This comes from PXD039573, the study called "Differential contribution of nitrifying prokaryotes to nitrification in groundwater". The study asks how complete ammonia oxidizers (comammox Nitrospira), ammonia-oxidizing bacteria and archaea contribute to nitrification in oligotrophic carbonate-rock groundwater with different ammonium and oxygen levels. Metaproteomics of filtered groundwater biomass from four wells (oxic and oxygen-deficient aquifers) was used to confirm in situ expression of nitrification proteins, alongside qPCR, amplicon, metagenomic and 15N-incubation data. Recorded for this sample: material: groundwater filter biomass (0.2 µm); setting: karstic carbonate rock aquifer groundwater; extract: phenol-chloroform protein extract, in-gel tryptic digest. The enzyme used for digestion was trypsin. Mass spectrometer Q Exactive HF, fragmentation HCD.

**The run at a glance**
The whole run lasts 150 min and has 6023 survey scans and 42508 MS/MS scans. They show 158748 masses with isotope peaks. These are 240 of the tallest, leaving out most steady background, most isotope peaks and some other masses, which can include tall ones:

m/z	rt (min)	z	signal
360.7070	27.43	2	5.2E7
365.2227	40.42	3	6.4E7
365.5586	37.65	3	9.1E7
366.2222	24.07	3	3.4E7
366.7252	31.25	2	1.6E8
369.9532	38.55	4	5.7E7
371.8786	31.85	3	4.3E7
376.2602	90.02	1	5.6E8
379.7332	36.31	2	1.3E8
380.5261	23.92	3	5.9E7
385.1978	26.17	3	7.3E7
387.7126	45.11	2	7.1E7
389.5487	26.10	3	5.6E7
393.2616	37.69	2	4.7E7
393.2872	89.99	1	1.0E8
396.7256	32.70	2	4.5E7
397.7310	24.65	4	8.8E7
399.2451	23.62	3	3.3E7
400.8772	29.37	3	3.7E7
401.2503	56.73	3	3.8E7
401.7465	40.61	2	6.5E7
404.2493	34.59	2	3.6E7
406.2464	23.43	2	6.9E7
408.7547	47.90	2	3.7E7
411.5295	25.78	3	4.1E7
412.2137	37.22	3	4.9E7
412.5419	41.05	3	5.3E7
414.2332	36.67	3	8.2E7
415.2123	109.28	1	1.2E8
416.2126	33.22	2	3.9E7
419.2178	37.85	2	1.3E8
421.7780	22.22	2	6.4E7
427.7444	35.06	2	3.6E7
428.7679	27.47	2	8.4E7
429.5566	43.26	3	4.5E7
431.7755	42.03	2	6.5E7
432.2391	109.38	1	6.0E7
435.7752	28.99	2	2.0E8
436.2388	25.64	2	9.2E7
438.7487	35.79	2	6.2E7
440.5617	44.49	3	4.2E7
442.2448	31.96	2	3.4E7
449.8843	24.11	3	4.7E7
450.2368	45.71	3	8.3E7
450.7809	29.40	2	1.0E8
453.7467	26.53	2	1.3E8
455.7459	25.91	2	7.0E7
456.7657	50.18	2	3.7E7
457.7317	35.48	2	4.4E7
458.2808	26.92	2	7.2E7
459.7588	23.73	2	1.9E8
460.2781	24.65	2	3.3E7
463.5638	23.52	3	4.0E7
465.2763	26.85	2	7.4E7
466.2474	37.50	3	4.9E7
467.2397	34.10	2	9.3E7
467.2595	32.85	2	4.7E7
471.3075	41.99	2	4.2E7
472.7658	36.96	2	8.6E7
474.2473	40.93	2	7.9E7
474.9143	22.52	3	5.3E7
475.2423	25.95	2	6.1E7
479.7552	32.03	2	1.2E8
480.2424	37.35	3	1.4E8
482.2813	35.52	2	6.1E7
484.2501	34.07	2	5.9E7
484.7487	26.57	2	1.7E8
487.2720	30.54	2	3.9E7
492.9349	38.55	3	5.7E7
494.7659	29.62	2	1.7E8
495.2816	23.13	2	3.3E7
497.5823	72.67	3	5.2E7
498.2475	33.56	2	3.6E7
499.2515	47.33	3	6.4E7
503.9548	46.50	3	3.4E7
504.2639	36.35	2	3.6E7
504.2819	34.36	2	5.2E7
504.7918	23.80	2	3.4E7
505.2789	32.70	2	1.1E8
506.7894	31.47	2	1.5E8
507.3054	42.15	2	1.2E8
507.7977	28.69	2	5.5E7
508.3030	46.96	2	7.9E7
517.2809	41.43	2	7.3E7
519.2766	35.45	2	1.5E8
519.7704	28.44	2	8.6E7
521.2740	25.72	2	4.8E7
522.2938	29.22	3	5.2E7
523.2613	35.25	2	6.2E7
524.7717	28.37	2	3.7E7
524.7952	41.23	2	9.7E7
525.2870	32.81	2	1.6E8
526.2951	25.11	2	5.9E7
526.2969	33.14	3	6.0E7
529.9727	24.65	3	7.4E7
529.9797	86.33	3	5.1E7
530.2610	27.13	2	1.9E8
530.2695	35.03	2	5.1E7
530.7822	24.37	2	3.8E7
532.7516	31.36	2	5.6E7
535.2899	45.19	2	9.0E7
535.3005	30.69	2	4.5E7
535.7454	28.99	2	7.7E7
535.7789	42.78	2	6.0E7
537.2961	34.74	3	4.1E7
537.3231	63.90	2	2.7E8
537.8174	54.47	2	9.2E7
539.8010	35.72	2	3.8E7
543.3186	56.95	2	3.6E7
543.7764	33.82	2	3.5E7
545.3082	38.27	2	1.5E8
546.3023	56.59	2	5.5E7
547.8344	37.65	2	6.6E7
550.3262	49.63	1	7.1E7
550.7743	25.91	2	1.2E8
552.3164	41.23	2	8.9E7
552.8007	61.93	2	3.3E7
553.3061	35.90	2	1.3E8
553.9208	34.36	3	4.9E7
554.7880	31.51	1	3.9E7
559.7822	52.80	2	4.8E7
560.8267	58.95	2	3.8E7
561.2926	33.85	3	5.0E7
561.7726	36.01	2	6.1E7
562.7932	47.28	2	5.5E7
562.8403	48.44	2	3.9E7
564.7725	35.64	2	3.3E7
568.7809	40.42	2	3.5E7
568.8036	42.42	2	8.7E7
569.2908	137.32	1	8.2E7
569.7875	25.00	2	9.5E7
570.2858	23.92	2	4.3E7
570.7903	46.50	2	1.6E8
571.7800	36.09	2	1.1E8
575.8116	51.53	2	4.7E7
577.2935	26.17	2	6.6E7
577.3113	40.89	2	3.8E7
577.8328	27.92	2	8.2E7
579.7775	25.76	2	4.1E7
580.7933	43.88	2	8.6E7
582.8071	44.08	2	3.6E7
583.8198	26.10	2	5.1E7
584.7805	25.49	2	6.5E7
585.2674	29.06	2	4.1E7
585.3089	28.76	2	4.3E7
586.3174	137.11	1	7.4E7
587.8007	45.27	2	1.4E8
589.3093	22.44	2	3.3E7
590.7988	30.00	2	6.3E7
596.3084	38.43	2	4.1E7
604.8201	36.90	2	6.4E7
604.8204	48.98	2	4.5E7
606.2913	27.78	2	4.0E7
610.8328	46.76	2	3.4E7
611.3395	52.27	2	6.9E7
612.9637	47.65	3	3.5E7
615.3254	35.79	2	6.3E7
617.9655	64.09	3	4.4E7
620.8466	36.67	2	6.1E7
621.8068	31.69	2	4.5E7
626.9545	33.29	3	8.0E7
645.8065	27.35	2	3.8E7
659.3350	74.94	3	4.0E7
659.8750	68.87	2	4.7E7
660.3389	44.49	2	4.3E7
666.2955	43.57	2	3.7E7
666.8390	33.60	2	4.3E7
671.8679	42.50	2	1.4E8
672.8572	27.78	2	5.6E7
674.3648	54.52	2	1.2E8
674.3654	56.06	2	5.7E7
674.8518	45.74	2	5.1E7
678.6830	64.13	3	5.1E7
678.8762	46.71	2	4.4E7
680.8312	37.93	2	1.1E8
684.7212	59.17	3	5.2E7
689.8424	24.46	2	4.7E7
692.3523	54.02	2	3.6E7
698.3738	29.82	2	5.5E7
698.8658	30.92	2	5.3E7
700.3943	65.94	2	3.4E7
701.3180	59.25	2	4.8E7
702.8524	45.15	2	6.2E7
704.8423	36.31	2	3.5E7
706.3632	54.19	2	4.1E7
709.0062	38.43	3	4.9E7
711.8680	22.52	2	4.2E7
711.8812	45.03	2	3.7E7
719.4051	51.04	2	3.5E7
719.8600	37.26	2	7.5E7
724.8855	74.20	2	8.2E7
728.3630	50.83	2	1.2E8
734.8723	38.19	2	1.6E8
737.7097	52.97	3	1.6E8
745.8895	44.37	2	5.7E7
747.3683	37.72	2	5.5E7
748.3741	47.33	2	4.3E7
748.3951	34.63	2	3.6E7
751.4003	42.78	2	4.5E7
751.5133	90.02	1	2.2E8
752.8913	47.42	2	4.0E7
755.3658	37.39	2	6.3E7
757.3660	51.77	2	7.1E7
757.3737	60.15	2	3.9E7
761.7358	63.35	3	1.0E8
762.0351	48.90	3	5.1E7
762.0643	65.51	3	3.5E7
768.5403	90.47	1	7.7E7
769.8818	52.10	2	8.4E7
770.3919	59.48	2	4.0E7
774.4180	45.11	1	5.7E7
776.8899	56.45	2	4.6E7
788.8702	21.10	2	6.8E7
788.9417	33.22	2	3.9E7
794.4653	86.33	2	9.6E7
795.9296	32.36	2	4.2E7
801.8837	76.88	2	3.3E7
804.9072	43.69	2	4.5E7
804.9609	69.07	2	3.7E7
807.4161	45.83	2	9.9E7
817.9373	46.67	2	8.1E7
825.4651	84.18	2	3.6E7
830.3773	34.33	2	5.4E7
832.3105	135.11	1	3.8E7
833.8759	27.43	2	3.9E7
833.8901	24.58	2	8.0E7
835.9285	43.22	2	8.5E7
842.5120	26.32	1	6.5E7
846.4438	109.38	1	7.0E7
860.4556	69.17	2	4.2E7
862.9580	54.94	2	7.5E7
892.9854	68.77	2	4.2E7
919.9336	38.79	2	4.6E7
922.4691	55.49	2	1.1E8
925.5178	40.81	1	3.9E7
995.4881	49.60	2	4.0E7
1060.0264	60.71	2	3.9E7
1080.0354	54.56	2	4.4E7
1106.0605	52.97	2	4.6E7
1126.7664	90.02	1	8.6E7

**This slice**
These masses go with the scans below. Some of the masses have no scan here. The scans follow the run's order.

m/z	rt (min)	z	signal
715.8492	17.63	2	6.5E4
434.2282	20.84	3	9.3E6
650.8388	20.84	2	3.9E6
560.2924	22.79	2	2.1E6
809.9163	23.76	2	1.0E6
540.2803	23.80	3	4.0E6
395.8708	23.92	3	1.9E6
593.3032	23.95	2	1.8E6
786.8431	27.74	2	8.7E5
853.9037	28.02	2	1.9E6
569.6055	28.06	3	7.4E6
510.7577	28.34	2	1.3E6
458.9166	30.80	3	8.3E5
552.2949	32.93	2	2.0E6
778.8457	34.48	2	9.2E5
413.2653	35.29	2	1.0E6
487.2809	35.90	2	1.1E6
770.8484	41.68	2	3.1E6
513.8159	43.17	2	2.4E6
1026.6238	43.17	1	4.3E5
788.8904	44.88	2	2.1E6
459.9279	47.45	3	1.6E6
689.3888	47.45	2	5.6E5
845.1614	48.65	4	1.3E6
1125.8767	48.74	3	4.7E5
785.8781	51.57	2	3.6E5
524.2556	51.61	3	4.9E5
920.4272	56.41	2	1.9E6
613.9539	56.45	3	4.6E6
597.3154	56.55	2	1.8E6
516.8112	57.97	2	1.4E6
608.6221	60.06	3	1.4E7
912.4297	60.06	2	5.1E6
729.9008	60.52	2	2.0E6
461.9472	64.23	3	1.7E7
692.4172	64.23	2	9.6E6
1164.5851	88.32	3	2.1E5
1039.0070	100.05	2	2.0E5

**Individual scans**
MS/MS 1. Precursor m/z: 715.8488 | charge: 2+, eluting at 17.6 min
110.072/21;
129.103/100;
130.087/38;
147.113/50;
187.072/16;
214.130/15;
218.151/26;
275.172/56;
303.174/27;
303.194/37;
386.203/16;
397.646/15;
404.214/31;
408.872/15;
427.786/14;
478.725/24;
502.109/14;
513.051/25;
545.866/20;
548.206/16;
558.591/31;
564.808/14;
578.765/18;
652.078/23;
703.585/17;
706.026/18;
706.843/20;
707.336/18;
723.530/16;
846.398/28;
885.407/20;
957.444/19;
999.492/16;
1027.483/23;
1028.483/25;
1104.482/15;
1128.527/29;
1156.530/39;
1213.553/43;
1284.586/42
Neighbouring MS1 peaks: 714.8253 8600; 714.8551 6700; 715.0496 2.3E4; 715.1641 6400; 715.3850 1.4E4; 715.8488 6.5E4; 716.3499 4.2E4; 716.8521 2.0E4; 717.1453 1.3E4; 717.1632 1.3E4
Possible identities: none found

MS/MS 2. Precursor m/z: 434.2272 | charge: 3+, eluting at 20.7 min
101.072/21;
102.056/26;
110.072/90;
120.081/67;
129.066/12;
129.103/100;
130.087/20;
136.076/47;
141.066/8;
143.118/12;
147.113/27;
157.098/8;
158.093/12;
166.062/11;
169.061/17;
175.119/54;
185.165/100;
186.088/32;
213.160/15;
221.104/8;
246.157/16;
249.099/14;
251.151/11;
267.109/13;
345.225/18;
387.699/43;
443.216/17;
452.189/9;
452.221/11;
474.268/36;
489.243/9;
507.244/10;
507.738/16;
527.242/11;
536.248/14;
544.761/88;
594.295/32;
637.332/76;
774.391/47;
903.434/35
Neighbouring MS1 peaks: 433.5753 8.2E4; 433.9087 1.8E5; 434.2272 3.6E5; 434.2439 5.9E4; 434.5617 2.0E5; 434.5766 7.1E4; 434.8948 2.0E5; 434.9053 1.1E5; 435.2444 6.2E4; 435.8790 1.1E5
Possible identities:
* IVGQEHYEVAR, 99%
Assigned peaks: internal VG-CO = 129.103, a2 = 185.165, immonium H = 110.072, y9++ = 544.761, y5 = 637.332, y1 = 175.119, y6 = 774.391, immonium Y = 136.076, y6++ = 387.699, y4 = 474.268, y7 = 903.434, y10++ = 594.295, internal GQ = 186.088, immonium E = 102.056, immonium Q = 101.072, y3 = 345.225, y7-H2O++ = 443.216, y2 = 246.157, y8-NH3++ = 507.738, b2 = 213.160, y9-NH3++ = 536.248, internal EH-H2O = 249.099, internal EH = 267.109, y1-NH3 = 158.093, y7++ = 452.221, y8-H2O++ = 507.244, internal GQEH = 452.189, internal VG = 157.098

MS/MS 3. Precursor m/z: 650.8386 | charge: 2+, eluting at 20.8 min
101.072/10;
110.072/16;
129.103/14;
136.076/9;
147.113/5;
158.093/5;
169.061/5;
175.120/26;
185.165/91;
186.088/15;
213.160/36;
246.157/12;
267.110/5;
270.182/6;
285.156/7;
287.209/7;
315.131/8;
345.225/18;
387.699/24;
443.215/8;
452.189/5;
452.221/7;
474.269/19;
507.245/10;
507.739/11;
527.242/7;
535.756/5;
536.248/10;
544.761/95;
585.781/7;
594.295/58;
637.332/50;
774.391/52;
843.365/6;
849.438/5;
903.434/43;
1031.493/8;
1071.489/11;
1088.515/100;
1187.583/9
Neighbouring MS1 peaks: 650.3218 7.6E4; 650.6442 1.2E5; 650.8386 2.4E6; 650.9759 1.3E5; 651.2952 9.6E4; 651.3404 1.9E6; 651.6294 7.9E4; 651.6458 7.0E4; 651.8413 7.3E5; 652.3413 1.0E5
Same neutral mass as scan 2, in a different charge state and at about the same time. Shared peaks include scan 2's y4, y5, y6, y6++, y7, y7++, y9++ and y10++.
Possible identities:
* IVGQEHYEVAR, 99%
Assigned peaks: y9 = 1088.515, y9++ = 544.761, a2 = 185.165, y10++ = 594.295, y6 = 774.391, y5 = 637.332, y7 = 903.434, b2 = 213.160, y1 = 175.120, y6++ = 387.699, y4 = 474.269, y3 = 345.225, immonium H = 110.072, internal GQ = 186.088, y2 = 246.157, y8-NH3++ = 507.739, y9-NH3 = 1071.489, immonium Q = 101.072, y9-NH3++ = 536.248, y8-H2O++ = 507.245, y10 = 1187.583, immonium Y = 136.076, y7-H2O++ = 443.215, internal GQE = 315.131, y8 = 1031.493, internal VGQ = 285.156, y7++ = 452.221, y10-NH3++ = 585.781, b3 = 270.182, internal GQEH = 452.189, y9-H2O++ = 535.756, y1-NH3 = 158.093, internal EH = 267.110

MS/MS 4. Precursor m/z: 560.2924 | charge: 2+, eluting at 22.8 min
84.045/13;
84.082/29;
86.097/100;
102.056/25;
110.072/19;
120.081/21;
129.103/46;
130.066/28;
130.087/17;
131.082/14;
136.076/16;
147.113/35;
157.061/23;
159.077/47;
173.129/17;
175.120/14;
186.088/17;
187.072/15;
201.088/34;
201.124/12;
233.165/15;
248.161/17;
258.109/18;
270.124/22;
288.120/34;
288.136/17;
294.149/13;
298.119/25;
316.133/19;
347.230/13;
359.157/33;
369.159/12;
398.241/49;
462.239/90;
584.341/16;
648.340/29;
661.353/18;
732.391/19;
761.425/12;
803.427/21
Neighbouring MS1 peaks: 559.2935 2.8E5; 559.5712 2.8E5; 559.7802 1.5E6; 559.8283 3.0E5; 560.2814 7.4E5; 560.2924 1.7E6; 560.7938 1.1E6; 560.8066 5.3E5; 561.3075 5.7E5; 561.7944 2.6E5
Possible identities:
* TGEAISVPAM[+15.9949]K, 99%
Assigned peaks: immonium L/I = 86.097, y4 = 462.239, y4-CH4SO = 398.241, b2 = 159.077, y1-H2O = 129.103, y1 = 147.113, b3 = 288.120, internal EA = 201.088, b4 = 359.157, immonium K-NH3 = 84.082, y6 = 648.340, immonium E = 102.056, internal PAM[+15.9949] = 316.133, internal GEA = 258.109, y1-NH3 = 130.087, internal IS-CO = 173.129, y6-CH4SO = 584.341, internal GE = 187.072, a2 = 131.082, immonium E-H2O = 84.045, y2 = 294.149, internal IS = 201.124, y7 = 761.425

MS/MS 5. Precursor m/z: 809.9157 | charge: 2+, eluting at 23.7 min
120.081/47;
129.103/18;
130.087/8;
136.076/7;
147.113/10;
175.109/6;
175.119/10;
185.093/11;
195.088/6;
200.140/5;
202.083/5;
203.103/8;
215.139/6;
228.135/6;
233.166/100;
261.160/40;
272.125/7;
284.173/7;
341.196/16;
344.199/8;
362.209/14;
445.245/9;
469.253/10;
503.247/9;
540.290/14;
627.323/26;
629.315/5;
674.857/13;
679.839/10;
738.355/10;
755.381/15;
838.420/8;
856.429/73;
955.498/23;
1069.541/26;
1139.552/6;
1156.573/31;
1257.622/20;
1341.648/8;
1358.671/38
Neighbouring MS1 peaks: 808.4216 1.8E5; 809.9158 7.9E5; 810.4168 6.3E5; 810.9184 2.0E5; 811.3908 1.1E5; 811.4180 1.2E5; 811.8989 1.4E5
Possible identities:
* FITTSNVTQSAQGHK, 99%
Assigned peaks: a2 = 233.166, y8 = 856.429, immonium F = 120.081, b2 = 261.160, y13 = 1358.671, y11 = 1156.573, y10 = 1069.541, y6 = 627.323, y9 = 955.498, y12 = 1257.622, y1-H2O = 129.103, y3 = 341.196, y7 = 755.381, y5 = 540.290, b3 = 362.209, internal TT-H2O = 185.093, y4 = 469.253, y7-NH3 = 738.355, y13++ = 679.839, y1 = 147.113, b4-H2O = 445.245, y8-H2O = 838.420, y1-NH3 = 130.087, internal TT = 203.103, b3-H2O = 344.199, y13-NH3 = 1341.648, y2 = 284.173, internal TT-CO = 175.109, internal GH = 195.088, y11-NH3 = 1139.552, internal IT = 215.139, y12++ = 629.315, internal SN = 202.083

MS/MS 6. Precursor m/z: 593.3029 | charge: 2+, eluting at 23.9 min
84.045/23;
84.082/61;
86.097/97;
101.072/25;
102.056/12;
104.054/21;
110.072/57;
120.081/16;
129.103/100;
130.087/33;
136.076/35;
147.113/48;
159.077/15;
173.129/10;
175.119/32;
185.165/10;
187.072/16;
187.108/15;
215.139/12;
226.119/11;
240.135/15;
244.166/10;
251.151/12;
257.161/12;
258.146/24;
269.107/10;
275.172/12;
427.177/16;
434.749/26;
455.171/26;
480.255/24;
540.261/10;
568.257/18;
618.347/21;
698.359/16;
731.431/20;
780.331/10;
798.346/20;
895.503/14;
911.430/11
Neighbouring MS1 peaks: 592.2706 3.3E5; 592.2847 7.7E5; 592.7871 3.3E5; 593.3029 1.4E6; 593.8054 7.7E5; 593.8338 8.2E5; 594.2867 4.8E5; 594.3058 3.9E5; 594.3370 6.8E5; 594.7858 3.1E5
Possible identities:
* GEMHITELQK, 99%
Assigned peaks: y1-H2O = 129.103, immonium L/I = 86.097, immonium K-NH3 = 84.082, immonium H = 110.072, y1 = 147.113, y1-NH3 = 130.087, b4 = 455.171, y7++ = 434.749, immonium Q = 101.072, y2-NH3 = 258.146, immonium E-H2O = 84.045, y5 = 618.347, immonium M = 104.054, y6 = 731.431, b7 = 798.346, b5 = 568.257, a4 = 427.177, b2 = 187.072, a2 = 159.077, immonium E = 102.056, y2-H2O = 257.161, internal IT = 215.139, y2 = 275.172, internal HI = 251.151, b8 = 911.430, a5 = 540.261, internal MH = 269.107, b7-H2O = 780.331

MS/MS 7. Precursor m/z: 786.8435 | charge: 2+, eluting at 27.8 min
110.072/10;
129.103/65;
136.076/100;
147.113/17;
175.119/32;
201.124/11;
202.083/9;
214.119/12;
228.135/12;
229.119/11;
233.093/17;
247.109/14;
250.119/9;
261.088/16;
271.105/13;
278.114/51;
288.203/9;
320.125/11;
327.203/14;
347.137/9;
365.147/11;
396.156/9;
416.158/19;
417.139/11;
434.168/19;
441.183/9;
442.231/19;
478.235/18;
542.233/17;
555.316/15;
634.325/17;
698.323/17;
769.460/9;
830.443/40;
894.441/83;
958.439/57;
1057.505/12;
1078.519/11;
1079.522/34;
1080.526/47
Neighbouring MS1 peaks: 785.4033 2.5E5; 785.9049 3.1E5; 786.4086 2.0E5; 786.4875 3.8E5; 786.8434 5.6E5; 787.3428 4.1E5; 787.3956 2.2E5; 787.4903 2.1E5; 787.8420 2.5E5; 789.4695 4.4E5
Possible identities:
* YNSSYPYGVTM[+15.9949]M[+15.9949]K, 99%
Assigned peaks: immonium Y = 136.076, y8-CH4SO = 894.441, y1-H2O = 129.103, y8 = 958.439, b2 = 278.114, b4-H2O = 434.168, y4-CH4SO = 478.235, y1 = 147.113, y4 = 542.233, y6-CH4SO = 634.325, y6 = 698.323, b2-NH3 = 261.088, y9-CH4SO = 1057.505, b3 = 365.147, b3-H2O = 347.137, a2 = 250.119, y3 = 441.183

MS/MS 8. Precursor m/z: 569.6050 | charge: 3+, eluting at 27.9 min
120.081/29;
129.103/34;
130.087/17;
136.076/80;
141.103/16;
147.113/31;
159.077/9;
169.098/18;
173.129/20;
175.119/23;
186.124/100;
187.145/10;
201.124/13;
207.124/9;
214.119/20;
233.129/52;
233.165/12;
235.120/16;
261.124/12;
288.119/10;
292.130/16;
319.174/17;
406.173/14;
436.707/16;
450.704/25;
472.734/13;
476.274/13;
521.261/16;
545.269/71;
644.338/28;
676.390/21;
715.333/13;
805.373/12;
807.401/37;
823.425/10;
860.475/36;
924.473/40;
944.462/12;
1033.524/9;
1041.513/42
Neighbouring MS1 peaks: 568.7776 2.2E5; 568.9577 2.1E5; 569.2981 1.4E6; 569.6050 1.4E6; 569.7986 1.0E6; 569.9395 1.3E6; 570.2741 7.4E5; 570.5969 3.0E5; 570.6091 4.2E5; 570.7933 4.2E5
Possible identities:
* PYQNYPHYVPEGSR, 99%
Assigned peaks: immonium Y = 136.076, y5 = 545.269, a2 = 233.129, y9 = 1041.513, y7 = 807.401, y6 = 644.338, b7++ = 450.704, y1 = 175.119, y3 = 319.174, internal PH = 235.120, internal YQ = 292.130, y9++ = 521.261, internal YQN = 406.173, y8++ = 472.734, y12-NH3++ = 715.333, y13++ = 805.373, b2 = 261.124, y8 = 944.462, internal PH-CO = 207.124

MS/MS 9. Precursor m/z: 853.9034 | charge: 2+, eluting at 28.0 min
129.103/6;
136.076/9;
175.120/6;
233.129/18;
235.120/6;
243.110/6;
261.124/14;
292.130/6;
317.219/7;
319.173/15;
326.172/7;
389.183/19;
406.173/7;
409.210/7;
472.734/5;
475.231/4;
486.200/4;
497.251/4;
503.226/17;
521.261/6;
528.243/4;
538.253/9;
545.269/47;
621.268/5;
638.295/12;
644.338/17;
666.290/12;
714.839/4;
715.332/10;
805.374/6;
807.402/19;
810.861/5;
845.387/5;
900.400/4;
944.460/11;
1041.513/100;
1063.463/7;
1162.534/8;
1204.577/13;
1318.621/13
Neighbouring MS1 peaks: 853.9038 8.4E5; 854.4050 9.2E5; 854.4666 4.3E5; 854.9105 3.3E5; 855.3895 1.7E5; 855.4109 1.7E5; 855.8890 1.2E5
The same neutral mass as scan 8, at another charge and at about the same time. Recurring here: scan 8's y5, y6, y7, y8, y8++, y9, y9++ and y13++.
Possible identities:
* PYQNYPHYVPEGSR, 99%
Assigned peaks: y9 = 1041.513, y5 = 545.269, b3 = 389.183, y7 = 807.402, a2 = 233.129, y6 = 644.338, b4 = 503.226, y3 = 319.173, b2 = 261.124, y11 = 1318.621, y10 = 1204.577, a5 = 638.295, b5 = 666.290, y8 = 944.460, y12-NH3++ = 715.332, immonium Y = 136.076, b9 = 1162.534, internal VPE = 326.172, b8 = 1063.463, internal YQN = 406.173, y1 = 175.120, y9++ = 521.261, internal PH = 235.120, internal QN = 243.110, y13++ = 805.374, internal YQ = 292.130, precursor-NH3++ = 845.387, y8++ = 472.734, b7 = 900.400, b4-NH3 = 486.200, y5-NH3 = 528.243, internal PHYV = 497.251, y12-H2O++ = 714.839, a4 = 475.231

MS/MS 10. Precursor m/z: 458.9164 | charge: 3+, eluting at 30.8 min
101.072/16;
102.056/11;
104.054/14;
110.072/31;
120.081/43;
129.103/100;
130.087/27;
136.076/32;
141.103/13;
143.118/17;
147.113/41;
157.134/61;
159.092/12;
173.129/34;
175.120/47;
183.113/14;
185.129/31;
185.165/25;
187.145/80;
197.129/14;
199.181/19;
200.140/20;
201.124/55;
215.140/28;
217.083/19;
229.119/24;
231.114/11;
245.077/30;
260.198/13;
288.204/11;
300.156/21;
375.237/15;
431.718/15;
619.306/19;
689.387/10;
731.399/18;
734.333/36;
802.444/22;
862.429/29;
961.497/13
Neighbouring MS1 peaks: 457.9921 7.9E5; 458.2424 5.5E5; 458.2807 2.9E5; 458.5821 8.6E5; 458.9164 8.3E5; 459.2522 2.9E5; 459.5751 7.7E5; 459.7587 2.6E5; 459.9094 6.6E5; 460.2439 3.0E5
Possible identities:
* TIDELAGEELRK picked at isotope +1, 80%
Assigned peaks: y1-H2O = 129.103, a2 = 187.145, y1 = 147.113, b2 = 215.140, y1-NH3 = 130.087, y7 = 802.444, y3-NH3++ = 200.140, y6 = 731.399, b2-H2O = 197.129, immonium E = 102.056

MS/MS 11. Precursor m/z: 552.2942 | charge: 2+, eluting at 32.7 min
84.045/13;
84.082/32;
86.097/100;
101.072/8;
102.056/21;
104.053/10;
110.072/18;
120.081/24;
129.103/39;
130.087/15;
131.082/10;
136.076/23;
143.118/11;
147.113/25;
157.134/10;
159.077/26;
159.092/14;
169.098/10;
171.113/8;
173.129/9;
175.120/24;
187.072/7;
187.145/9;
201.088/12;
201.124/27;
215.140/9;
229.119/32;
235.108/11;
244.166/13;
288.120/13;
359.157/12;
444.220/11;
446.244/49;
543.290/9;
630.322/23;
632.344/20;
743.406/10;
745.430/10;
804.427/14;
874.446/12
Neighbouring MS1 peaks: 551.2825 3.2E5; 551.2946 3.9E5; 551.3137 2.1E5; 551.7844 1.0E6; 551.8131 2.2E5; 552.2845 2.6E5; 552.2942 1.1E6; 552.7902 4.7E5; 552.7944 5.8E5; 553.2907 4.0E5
Compared with scan 4, this peptide measures about 16.00 Da lighter. The peaks in common include scan 4's b2, b3, b4 and y1. Shifted by that mass: scan 4's y4 to 446.244, y6 to 632.344, y7 to 745.430.
Possible identities:
* TGEAISVPAMK, 99%
Assigned peaks: immonium L/I = 86.097, y4 = 446.244, y1-H2O = 129.103, immonium K-NH3 = 84.082, b2 = 159.077, y1 = 147.113, immonium E = 102.056, y6 = 632.344, y1-NH3 = 130.087, b3 = 288.120, immonium E-H2O = 84.045, b4 = 359.157, y7 = 745.430, a2 = 131.082, immonium M = 104.053, precursor-H2O++ = 543.290

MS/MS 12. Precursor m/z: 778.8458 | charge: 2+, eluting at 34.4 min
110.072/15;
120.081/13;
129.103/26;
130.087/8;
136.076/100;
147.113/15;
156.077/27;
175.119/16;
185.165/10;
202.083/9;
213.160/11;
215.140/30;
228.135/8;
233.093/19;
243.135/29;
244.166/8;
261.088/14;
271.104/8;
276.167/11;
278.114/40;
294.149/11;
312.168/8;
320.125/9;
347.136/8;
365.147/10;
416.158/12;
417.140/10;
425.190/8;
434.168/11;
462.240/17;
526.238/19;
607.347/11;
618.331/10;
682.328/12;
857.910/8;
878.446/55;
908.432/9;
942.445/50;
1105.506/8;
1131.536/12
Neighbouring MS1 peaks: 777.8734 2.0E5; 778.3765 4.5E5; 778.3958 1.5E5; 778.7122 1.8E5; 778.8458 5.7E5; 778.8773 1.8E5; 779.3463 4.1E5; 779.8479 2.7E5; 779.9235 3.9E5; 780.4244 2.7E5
Against scan 7, this peptide measures about 16.00 Da lighter. Shared peaks include scan 7's b2, b3 and y1. Shifted by that mass: that scan's y3 to 425.190, y4 to 526.238, y6 to 682.328, y8 to 942.445.
Possible identities:
* YNSSYPYGVTMM[+15.9949]K, 95%
* YNSSYPYGVTM[+15.9949]MK, 5%
Localization is not certain.
Assigned peaks (first sequence): immonium Y = 136.076, y8-CH4SO = 878.446, y8 = 942.445, b2 = 278.114, y1-H2O = 129.103, y4 = 526.238, y4-CH4SO = 462.240, y1 = 147.113, b2-NH3 = 261.088, y6 = 682.328, b4-H2O = 434.168, y2 = 294.149, y6-CH4SO = 618.331, b3 = 365.147, internal NS = 202.083, y9 = 1105.506, y3 = 425.190, y1-NH3 = 130.087, b3-H2O = 347.136

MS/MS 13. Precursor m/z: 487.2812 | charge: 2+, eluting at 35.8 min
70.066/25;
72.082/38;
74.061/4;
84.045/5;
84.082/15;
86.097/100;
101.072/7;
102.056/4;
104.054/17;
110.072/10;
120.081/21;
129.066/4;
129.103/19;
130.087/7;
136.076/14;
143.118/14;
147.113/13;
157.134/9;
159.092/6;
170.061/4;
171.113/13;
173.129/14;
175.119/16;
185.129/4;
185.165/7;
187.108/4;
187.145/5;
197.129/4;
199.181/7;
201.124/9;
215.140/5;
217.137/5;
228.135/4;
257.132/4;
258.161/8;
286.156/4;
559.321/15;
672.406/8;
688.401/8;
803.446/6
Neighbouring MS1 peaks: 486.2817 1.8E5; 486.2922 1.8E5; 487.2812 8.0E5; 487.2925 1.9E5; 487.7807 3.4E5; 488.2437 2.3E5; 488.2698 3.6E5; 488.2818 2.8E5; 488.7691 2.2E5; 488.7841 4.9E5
Possible identities:
* VAMLSSPLR, 70%
Assigned peaks: immonium L/I = 86.097, immonium V = 72.082, immonium P = 70.066, immonium M = 104.054, y1 = 175.119, y5 = 559.321, internal LS-CO = 173.129, a2 = 143.118, b2 = 171.113, internal LS = 201.124, y6 = 672.406, y7 = 803.446, y4-NH3++ = 228.135

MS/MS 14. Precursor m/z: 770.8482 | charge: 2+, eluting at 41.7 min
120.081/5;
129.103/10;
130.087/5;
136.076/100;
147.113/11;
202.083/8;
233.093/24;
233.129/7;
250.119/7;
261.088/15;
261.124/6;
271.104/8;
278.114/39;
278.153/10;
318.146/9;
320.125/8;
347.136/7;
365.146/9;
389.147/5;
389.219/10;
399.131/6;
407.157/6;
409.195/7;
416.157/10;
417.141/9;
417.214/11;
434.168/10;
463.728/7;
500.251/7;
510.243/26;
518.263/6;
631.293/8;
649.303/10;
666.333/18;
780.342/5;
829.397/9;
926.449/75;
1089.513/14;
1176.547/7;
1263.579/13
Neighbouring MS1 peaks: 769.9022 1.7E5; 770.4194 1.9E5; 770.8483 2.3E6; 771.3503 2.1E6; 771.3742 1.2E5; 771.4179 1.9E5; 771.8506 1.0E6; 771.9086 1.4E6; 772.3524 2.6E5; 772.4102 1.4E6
Compared with scan 12, the neutral mass is about 16.00 Da lighter. The peaks in common include that scan's b2, b3 and y1. Shifted by that mass: scan 12's y2 to 278.153, y3 to 409.195, y4 to 510.243, y6 to 666.333, y8 to 926.449.
Possible identities:
* YNSSYPYGVTMMK, 99%
Assigned peaks: immonium Y = 136.076, y8 = 926.449, b2 = 278.114, y4 = 510.243, y6 = 666.333, b2-NH3 = 261.088, y9 = 1089.513, y11 = 1263.579, y1 = 147.113, internal PYGV = 417.214, b4-H2O = 434.168, y1-H2O = 129.103, y6-NH3 = 649.303, y2 = 278.153, y7 = 829.397, internal PYG = 318.146, b3 = 365.146, internal NS = 202.083, y10 = 1176.547, internal YP-CO = 233.129, y8++ = 463.728, b3-H2O = 347.136, y3 = 409.195, a2 = 250.119, internal PYGVT = 518.263, internal YP = 261.124, y1-NH3 = 130.087

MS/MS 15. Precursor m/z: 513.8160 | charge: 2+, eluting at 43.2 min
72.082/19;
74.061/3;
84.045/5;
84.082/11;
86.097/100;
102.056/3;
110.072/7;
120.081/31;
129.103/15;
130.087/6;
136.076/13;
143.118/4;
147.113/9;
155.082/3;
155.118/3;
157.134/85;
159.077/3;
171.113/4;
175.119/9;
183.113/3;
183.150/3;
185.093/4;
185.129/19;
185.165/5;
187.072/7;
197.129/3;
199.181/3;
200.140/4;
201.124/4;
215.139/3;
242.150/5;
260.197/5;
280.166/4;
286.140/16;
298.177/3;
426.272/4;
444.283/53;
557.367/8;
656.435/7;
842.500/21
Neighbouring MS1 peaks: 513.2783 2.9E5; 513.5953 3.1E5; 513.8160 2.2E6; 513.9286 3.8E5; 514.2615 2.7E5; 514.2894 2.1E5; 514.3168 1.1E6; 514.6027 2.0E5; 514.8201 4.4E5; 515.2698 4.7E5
Possible identities:
* AIGEVIPSLK, 99%
Assigned peaks: immonium L/I = 86.097, a2 = 157.134, y4 = 444.283, y8 = 842.500, b2 = 185.129, immonium V = 72.082, internal GEV = 286.140, y1-H2O = 129.103, immonium K-NH3 = 84.082, y1 = 147.113, y5 = 557.367, internal GE = 187.072, y6 = 656.435, y1-NH3 = 130.087, immonium E-H2O = 84.045, y2 = 260.197, b3 = 242.150, internal IG-CO = 143.118, internal IPS-H2O = 280.166, internal SL = 201.124, y4-H2O = 426.272, internal IG = 171.113, internal PS = 185.093, internal SL-H2O = 183.113, immonium E = 102.056, internal IPS = 298.177, internal GE-CO = 159.077

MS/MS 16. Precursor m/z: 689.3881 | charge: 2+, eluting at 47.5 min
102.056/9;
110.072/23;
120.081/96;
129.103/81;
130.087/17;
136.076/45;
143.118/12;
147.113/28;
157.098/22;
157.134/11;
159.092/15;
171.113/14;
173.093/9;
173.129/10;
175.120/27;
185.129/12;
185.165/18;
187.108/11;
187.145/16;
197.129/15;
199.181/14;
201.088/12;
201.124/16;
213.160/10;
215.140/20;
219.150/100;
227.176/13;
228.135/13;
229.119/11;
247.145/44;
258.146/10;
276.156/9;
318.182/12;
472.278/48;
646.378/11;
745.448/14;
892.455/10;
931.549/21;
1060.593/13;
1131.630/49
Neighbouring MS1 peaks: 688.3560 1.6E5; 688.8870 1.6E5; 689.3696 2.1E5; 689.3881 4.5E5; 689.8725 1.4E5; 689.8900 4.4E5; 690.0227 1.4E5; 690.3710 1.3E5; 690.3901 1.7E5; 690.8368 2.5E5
Possible identities:
* FVAESVVEELKK, 95%
Assigned peaks: a2 = 219.150, immonium F = 120.081, y1-H2O = 129.103, y10 = 1131.630, b2 = 247.145, y1 = 147.113, y8 = 931.549, y1-NH3 = 130.087, internal VE-CO = 201.124, y6 = 745.448, internal VA = 171.113, y9 = 1060.593, internal AE = 201.088, b3 = 318.182, internal VA-CO = 143.118, internal VE = 229.119, y5 = 646.378, internal SV = 187.108, internal AE-CO = 173.093, immonium E = 102.056

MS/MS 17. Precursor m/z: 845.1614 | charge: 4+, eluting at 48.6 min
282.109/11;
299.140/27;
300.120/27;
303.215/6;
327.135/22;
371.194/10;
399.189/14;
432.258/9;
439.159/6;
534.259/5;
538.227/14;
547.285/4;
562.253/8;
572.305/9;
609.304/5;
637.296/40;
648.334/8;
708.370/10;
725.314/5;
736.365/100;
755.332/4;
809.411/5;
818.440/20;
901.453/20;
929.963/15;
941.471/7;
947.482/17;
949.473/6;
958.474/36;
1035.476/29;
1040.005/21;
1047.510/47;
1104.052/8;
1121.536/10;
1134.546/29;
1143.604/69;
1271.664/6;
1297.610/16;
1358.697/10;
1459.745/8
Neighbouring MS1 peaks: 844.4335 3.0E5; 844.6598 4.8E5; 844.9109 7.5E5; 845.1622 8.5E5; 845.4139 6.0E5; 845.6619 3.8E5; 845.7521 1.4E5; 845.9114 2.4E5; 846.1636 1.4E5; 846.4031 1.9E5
Possible identities:
* HGEDVVVPSDVYYGGPSGTTSQPVEGLTDEKR picked at isotope +2, 99%
Assigned peaks: b7 = 736.365, y10 = 1143.604, b6 = 637.296, y19++ = 958.474, b11 = 1134.546, b10 = 1035.476, internal PSD = 300.120, internal YY-CO = 299.140, internal YY = 327.135, y20++ = 1040.005, y17++ = 901.453, y7 = 818.440, y8 = 947.482, b12 = 1297.610, y18++ = 929.963, b5 = 538.227, internal VPSD = 399.189, internal PSD-H2O = 282.109, y12 = 1358.697, a7 = 708.370, y21++ = 1121.536, y10++ = 572.305, y3 = 432.258, y5 = 648.334, y13 = 1459.745, internal PSDVY = 562.253, y11 = 1271.664, y2 = 303.215, y19-H2O++ = 949.473, b4 = 439.159, internal PSDVYY = 725.314, a6 = 609.304, y15++ = 809.411, y4 = 547.285

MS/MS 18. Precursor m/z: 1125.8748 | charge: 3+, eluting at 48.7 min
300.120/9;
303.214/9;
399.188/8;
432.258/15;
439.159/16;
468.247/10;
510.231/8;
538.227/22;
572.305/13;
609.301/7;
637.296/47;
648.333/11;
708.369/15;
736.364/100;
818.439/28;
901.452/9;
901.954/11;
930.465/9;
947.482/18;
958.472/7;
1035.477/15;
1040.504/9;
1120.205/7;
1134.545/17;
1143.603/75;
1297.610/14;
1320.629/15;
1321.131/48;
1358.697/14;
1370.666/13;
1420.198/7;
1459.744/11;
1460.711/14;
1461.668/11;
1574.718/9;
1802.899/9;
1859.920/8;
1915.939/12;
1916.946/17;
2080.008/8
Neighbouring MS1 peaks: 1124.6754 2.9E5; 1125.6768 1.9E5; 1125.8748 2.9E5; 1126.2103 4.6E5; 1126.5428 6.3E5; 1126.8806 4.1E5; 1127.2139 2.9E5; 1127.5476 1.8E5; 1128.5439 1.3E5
Possible identities:
* HGEDVVVPSDVYYGGPSGTTSQPVEGLTDEKR, 99%
Assigned peaks: b7 = 736.364, y10 = 1143.603, b6 = 637.296, y7 = 818.439, b5 = 538.227, y8 = 947.482, y19 isotope = 1916.946, b11 = 1134.545, b4 = 439.159, a7 = 708.369, b10 = 1035.477, y3 = 432.258, y25++ = 1320.629, y28-NH3++ = 1460.711, y12 = 1358.697, b12 = 1297.610, y10++ = 572.305, y19 = 1915.939, y17++ isotope = 901.954, y13 = 1459.744, y5 = 648.333, b15 = 1574.718, y2 = 303.214, internal PSD = 300.120, y17++ = 901.452, internal VPSD = 399.188, a5 = 510.231, a6 = 609.301, precursor-NH3+++ = 1120.205, y19++ = 958.472

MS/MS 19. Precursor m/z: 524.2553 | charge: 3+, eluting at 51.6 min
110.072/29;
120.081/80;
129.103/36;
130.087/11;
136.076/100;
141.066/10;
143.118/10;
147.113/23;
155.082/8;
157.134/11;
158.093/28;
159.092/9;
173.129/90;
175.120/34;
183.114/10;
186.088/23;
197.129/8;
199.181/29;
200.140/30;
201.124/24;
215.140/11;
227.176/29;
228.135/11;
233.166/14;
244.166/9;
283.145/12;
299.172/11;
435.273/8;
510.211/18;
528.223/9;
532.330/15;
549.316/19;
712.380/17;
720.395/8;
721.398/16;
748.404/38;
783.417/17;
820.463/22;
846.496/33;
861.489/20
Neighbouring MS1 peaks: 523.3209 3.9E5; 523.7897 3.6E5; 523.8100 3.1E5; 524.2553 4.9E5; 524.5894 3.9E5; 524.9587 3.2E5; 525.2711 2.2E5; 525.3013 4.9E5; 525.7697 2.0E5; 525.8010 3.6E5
Possible identities:
* EFHNPYAYNLFR, 99%
Assigned peaks: immonium Y = 136.076, immonium F = 120.081, y1 = 175.120, immonium H = 110.072, y1-NH3 = 158.093, y4 = 549.316, b4-H2O = 510.211, y5 = 712.380, y6 = 783.417, b4 = 528.223, y3 = 435.273

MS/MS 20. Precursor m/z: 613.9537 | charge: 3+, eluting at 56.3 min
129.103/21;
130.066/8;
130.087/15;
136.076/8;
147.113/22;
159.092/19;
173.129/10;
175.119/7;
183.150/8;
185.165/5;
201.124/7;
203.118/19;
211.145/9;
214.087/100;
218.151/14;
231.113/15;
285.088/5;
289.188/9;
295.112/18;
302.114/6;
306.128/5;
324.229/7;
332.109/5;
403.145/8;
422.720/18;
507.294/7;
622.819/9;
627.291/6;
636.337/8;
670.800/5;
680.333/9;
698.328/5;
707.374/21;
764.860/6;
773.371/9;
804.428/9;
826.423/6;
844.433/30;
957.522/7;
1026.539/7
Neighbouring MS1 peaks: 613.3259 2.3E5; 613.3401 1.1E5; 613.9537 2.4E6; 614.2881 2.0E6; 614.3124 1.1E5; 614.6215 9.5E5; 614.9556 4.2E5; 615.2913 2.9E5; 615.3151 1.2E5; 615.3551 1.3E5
Possible identities:
* FM[+15.9949]WDTDAIHAEAFAAK, 99%
Assigned peaks: y8 = 844.433, y1 = 147.113, y7 = 707.374, y1-H2O = 129.103, immonium W = 159.092, y8++ = 422.720, b2 = 295.112, y1-NH3 = 130.087, b2-CH4SO = 231.113, y2 = 218.151, y3 = 289.188, y14++ = 773.371, y13++ = 680.333, y12++ = 622.819, y6 = 636.337, internal DTDA = 403.145, y2-NH3 = 201.124, y9 = 957.522, y5 = 507.294, y8-H2O = 826.423, y14-NH3++ = 764.860, internal WD = 302.114, internal DTD = 332.109

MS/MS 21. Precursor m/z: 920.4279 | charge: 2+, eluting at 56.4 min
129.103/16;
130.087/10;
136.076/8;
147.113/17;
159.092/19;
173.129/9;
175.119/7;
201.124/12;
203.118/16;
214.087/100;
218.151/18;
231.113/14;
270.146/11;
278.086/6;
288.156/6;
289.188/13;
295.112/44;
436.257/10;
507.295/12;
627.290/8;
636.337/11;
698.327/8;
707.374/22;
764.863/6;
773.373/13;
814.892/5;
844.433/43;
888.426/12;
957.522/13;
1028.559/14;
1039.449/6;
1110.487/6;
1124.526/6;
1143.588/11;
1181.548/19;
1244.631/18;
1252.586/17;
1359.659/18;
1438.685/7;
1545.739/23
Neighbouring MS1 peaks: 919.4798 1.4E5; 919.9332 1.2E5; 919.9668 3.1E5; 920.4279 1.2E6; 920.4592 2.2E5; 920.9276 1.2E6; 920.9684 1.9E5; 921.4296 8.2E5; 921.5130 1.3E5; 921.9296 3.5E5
The same neutral mass as scan 20, in a different charge state and at about the same time. Recurring here: scan 20's y2, y3, y5, y6, y7, y8, y9 and y14++.
Possible identities:
* FM[+15.9949]WDTDAIHAEAFAAK, 99%
Assigned peaks: b2 = 295.112, y8 = 844.433, y14 = 1545.739, y7 = 707.374, immonium W = 159.092, y13 = 1359.659, y12 = 1244.631, y2 = 218.151, y1 = 147.113, y1-H2O = 129.103, y10 = 1028.559, b2-CH4SO = 231.113, y9 = 957.522, y3 = 289.188, y14++ = 773.373, y5 = 507.295, precursor-CH4SO++ = 888.426, y2-NH3 = 201.124, y6 = 636.337, y11 = 1143.588, y1-NH3 = 130.087, y4 = 436.257, y14-NH3++ = 764.863

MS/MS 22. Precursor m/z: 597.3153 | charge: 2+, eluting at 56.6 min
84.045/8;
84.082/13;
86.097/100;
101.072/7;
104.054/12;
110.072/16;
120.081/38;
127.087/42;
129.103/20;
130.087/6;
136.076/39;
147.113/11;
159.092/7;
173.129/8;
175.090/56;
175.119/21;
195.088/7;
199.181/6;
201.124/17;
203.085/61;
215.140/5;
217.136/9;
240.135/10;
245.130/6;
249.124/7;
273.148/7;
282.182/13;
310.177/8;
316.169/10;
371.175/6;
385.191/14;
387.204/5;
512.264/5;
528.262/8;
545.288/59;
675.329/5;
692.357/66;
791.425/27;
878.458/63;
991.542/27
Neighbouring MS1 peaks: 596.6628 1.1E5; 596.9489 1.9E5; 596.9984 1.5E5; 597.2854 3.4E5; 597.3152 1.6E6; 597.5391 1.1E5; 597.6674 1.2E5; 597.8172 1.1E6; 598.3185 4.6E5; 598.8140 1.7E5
Possible identities:
* AMLSVFPAAMR, 95%
Assigned peaks: immonium L/I = 86.097, y6 = 692.357, y8 = 878.458, b2 = 203.085, y5 = 545.288, a2 = 175.090, immonium F = 120.081, y9 = 991.542, y7 = 791.425, y1 = 175.119, internal LS = 201.124, b4-H2O = 385.191, immonium M = 104.054, internal PAA = 240.135, b3 = 316.169, internal ML-CO = 217.136, y5-NH3 = 528.262, internal LS-CO = 173.129, y5++ = 273.148, internal PAAM = 371.175, internal ML = 245.130, y6-NH3 = 675.329, internal FPAA = 387.204

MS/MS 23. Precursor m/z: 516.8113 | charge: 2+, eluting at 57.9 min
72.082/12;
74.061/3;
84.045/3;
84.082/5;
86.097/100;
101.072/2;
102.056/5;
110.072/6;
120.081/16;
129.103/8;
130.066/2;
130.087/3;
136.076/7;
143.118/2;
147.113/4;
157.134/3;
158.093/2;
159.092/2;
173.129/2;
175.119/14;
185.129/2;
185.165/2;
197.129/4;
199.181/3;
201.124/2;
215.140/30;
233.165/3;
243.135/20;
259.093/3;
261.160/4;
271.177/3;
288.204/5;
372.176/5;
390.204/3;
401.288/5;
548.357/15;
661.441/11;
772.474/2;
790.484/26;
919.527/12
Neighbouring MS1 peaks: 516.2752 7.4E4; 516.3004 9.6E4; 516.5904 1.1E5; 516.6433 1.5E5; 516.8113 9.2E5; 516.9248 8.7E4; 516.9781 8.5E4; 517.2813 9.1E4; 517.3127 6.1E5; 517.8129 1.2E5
Possible identities:
* IEEIFLLR, 99%
Assigned peaks: immonium L/I = 86.097, a2 = 215.140, y6 = 790.484, b2 = 243.135, immonium F = 120.081, y4 = 548.357, y1 = 175.119, y7 = 919.527, y5 = 661.441, b3 = 372.176, immonium E = 102.056, y2 = 288.204, y3 = 401.288, internal IF = 261.160, y2-NH3 = 271.177, internal IF-CO = 233.165, immonium E-H2O = 84.045, internal EIF = 390.204, internal EE = 259.093, y6-H2O = 772.474, y1-NH3 = 158.093

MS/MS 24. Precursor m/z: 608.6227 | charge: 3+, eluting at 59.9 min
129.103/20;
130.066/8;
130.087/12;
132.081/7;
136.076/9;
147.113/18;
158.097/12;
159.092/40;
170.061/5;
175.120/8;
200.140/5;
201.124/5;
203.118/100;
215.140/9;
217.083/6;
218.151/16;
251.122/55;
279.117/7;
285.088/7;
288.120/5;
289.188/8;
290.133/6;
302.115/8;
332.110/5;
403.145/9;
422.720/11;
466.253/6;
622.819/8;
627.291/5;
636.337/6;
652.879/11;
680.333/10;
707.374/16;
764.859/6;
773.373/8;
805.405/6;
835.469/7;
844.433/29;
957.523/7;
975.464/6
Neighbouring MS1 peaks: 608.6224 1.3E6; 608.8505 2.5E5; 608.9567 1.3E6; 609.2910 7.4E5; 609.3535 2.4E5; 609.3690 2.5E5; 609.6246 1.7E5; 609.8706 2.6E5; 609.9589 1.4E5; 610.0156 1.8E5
Against scan 20, this peptide measures about 15.99 Da lighter. Shared peaks include that scan's y6, y7, y8, y8++, y9, y12++, y13++ and y14++. Shifted by that mass: scan 20's b2 to 279.117.
Possible identities:
* FMWDTDAIHAEAFAAK, 99%
Assigned peaks: a2 = 251.122, immonium W = 159.092, y8 = 844.433, y1-H2O = 129.103, y1 = 147.113, y2 = 218.151, y7 = 707.374, y1-NH3 = 130.087, y8++ = 422.720, y13++ = 680.333, internal DTDA = 403.145, y14++ = 773.373, y12++ = 622.819, y3 = 289.188, internal WD = 302.115, b2 = 279.117, y9 = 957.523, y6 = 636.337, internal DT = 217.083, y14-NH3++ = 764.859, y2-H2O = 200.140, internal TDA = 288.120, internal DTD = 332.110, y2-NH3 = 201.124

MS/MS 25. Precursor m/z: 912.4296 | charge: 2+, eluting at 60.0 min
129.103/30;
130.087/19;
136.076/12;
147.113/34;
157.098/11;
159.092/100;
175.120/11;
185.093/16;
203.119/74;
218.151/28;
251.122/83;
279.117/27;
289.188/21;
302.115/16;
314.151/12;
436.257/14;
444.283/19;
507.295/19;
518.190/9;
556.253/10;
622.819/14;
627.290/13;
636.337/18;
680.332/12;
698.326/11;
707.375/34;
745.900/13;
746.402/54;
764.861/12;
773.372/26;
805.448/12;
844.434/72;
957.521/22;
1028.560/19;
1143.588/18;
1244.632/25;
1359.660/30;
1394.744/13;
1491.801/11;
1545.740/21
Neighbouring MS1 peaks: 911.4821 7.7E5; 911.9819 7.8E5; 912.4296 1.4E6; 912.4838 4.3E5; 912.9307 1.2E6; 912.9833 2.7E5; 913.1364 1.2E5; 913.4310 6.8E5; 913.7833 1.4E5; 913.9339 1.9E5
The same neutral mass as scan 24, in a different charge state and at about the same time. The peaks in common include that scan's y3, y6, y7, y8, y9, y12++, y13++ and y14++.
Possible identities:
* FMWDTDAIHAEAFAAK, 99%
Assigned peaks: immonium W = 159.092, a2 = 251.122, y8 = 844.434, y7 = 707.375, y1 = 147.113, y13 = 1359.660, y1-H2O = 129.103, y2 = 218.151, b2 = 279.117, y14++ = 773.372, y12 = 1244.632, y9 = 957.521, y3 = 289.188, y14 = 1545.740, y1-NH3 = 130.087, y5 = 507.295, y10 = 1028.560, y6 = 636.337, y11 = 1143.588, internal WD = 302.115, y4 = 436.257, y12++ = 622.819, y13++ = 680.332, y14-NH3++ = 764.861, internal WDTD = 518.190

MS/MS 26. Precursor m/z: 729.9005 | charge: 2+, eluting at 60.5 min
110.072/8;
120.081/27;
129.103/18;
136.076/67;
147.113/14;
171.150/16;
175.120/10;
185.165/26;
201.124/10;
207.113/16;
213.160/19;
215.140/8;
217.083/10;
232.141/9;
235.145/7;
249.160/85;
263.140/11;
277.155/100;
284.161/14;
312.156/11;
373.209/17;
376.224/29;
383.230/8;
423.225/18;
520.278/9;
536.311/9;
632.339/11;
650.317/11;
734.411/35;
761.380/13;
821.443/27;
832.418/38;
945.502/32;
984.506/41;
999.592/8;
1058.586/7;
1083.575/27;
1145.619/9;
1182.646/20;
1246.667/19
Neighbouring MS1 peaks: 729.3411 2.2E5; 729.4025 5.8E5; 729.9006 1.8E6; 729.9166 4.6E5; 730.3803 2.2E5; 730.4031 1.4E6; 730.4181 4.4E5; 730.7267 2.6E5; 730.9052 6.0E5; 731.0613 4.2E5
Possible identities:
* DTIEGPVLLFPEK picked at isotope +1, 80%
Assigned peaks: immonium F = 120.081, b11 = 1182.646, y1-H2O = 129.103, y3 = 373.209, y1 = 147.113, b3-H2O = 312.156, b2 = 217.083, y4 = 520.278, y9 = 999.592

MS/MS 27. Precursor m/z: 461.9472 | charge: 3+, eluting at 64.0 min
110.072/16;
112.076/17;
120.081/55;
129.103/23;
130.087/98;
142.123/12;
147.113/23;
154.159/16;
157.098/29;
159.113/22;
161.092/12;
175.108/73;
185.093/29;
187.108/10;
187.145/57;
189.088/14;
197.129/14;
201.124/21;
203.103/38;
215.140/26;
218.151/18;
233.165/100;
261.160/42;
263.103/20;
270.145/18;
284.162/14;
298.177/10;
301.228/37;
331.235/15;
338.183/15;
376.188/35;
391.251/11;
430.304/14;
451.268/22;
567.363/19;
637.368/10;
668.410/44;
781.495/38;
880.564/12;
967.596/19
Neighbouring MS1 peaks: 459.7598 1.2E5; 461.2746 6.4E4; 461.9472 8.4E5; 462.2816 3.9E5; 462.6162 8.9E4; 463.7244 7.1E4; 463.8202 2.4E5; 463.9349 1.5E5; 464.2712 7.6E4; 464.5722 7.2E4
Possible identities:
* TTLTSVITHVLAK, 99%
Assigned peaks: y1-NH3 = 130.087, a2 = 175.108, internal TL-CO = 187.145, y6 = 668.410, b2 = 203.103, y7 = 781.495, b2-H2O = 185.093, internal TL = 215.140, y1-H2O = 129.103, y1 = 147.113, internal VITH = 451.268, internal SV-CO = 159.113, y2-NH3 = 201.124, y5 = 567.363, y9 = 967.596, y2 = 218.151, immonium H = 110.072, y3 = 331.235, internal THV = 338.183, y4 = 430.304, internal TS = 189.088, internal TL-H2O = 197.129, y8 = 880.564, internal TS-CO = 161.092, y7++ = 391.251, b3-H2O = 298.177, internal SV = 187.108

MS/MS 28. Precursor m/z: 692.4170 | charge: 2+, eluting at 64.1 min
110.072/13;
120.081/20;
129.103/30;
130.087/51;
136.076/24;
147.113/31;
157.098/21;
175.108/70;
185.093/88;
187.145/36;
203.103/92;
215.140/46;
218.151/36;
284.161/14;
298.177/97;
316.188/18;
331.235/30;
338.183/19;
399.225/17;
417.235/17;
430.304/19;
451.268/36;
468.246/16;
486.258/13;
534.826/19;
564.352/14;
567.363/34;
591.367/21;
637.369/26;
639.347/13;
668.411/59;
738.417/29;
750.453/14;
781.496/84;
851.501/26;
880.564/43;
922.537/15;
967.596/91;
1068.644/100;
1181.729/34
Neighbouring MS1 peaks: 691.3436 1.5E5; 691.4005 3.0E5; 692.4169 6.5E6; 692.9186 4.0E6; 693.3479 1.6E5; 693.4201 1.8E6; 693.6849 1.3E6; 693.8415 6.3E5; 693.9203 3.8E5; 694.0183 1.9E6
The same neutral mass as scan 27, in a different charge state and at about the same time. Shared peaks include that scan's y2, y3, y4, y5, y6, y7, y8 and y9.
Possible identities:
* TTLTSVITHVLAK, 99%
Assigned peaks: y10 = 1068.644, b3-H2O = 298.177, b2 = 203.103, y9 = 967.596, b2-H2O = 185.093, y7 = 781.496, a2 = 175.108, y6 = 668.411, y1-NH3 = 130.087, internal TL = 215.140, y8 = 880.564, internal VITH = 451.268, internal TL-CO = 187.145, y2 = 218.151, y5 = 567.363, y11 = 1181.729, y1 = 147.113, y3 = 331.235, y1-H2O = 129.103, y11++ = 591.367, y4 = 430.304, internal THV = 338.183, y10++ = 534.826, b3 = 316.188, b4-H2O = 399.225, b4 = 417.235, immonium H = 110.072, b5-H2O = 486.258

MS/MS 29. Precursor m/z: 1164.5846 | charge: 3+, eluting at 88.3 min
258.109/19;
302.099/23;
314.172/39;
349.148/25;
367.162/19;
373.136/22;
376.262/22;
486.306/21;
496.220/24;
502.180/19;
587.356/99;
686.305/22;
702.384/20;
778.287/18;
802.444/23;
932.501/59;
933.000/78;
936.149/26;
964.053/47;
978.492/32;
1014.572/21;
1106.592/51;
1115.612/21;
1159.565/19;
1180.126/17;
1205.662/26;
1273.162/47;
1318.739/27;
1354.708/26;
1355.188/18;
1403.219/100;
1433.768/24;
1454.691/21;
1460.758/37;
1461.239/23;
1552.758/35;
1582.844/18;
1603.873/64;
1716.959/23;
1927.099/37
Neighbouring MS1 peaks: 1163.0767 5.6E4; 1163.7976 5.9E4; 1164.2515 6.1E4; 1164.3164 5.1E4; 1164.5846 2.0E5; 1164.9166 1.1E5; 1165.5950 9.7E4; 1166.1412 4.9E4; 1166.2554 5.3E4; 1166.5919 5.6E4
Possible identities:
* ALEAGEDPYGEESDTPIIGLDLVKEFDTPTLR picked at isotope +1, 99%
Assigned peaks: y25++ = 1403.219, y5 = 587.356, y14 = 1603.873, y9 = 1106.592, y17++ = 964.053, y23++ = 1273.162, b3 = 314.172, y17 = 1927.099, y8 = 978.492, y11 = 1318.739, y10 = 1205.662, y24++ = 1354.708, y12 = 1433.768, internal GED = 302.099, y15 = 1716.959, y14++ = 802.444, b7 = 686.305, internal AGED = 373.136, y20++ = 1115.612, y18++ = 1014.572, y4 = 486.306, y6 = 702.384, internal EAG = 258.109, y21++ = 1180.126

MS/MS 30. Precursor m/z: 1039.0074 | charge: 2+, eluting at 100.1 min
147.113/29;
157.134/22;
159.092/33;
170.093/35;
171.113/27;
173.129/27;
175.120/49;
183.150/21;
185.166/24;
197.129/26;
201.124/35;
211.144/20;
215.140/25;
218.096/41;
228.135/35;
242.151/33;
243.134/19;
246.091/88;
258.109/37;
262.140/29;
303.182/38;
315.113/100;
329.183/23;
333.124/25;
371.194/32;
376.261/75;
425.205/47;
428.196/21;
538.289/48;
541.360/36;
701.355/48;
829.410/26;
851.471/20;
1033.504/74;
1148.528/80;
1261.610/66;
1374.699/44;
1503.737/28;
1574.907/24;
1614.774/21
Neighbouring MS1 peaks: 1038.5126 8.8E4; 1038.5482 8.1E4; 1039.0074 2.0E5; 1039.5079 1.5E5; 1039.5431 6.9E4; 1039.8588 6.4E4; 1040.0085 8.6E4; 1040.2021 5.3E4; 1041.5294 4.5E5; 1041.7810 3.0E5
Possible identities:
* NMSLQELIDGFQYLYDK, 99%
Assigned peaks: b3-H2O = 315.113, b2 = 246.091, y9 = 1148.528, y8 = 1033.504, y10 = 1261.610, y5 = 701.355, y4 = 538.289, y3 = 425.205, y11 = 1374.699, a2 = 218.096, internal QE = 258.109, internal SL = 201.124, internal LQ = 242.151, internal LQE = 371.194, y1 = 147.113, y2 = 262.140, y12 = 1503.737, internal SL-CO = 173.129, y6 = 829.410, b3 = 333.124, internal EL-CO = 215.140, internal SLQ = 329.183, y13-NH3 = 1614.774, b4-H2O = 428.196, internal EL = 243.134

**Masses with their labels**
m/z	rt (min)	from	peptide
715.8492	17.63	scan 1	not assigned
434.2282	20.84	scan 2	IVGQEHYEVAR
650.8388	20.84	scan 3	IVGQEHYEVAR
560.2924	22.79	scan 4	TGEAISVPAM[+15.9949]K
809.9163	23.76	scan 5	FITTSNVTQSAQGHK
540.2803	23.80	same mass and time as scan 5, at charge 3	FITTSNVTQSAQGHK
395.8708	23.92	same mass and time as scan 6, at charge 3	GEMHITELQK
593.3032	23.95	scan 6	GEMHITELQK
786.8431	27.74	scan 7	YNSSYPYGVTM[+15.9949]M[+15.9949]K
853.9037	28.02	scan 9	PYQNYPHYVPEGSR
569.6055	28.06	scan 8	PYQNYPHYVPEGSR
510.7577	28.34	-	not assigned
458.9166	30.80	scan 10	TIDELAGEELRK picked at isotope +1 (uncertain)
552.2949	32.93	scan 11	TGEAISVPAMK
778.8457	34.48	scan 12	YNSSYPYGVTMM[+15.9949]K (site uncertain)
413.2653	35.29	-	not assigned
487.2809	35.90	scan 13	VAMLSSPLR (uncertain)
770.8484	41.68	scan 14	YNSSYPYGVTMMK
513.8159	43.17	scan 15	AIGEVIPSLK
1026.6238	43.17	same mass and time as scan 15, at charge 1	AIGEVIPSLK
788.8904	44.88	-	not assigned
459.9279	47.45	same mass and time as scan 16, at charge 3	FVAESVVEELKK
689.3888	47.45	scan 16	FVAESVVEELKK
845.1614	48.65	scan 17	HGEDVVVPSDVYYGGPSGTTSQPVEGLTDEKR picked at isotope +2
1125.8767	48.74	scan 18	HGEDVVVPSDVYYGGPSGTTSQPVEGLTDEKR
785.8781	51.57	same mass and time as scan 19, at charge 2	EFHNPYAYNLFR
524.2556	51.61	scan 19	EFHNPYAYNLFR
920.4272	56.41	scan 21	FM[+15.9949]WDTDAIHAEAFAAK
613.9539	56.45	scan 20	FM[+15.9949]WDTDAIHAEAFAAK
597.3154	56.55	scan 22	AMLSVFPAAMR
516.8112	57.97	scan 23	IEEIFLLR
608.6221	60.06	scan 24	FMWDTDAIHAEAFAAK
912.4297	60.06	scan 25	FMWDTDAIHAEAFAAK
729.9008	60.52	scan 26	DTIEGPVLLFPEK picked at isotope +1 (uncertain)
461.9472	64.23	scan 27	TTLTSVITHVLAK
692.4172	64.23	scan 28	TTLTSVITHVLAK
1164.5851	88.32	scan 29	ALEAGEDPYGEESDTPIIGLDLVKEFDTPTLR picked at isotope +1
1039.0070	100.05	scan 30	NMSLQELIDGFQYLYDK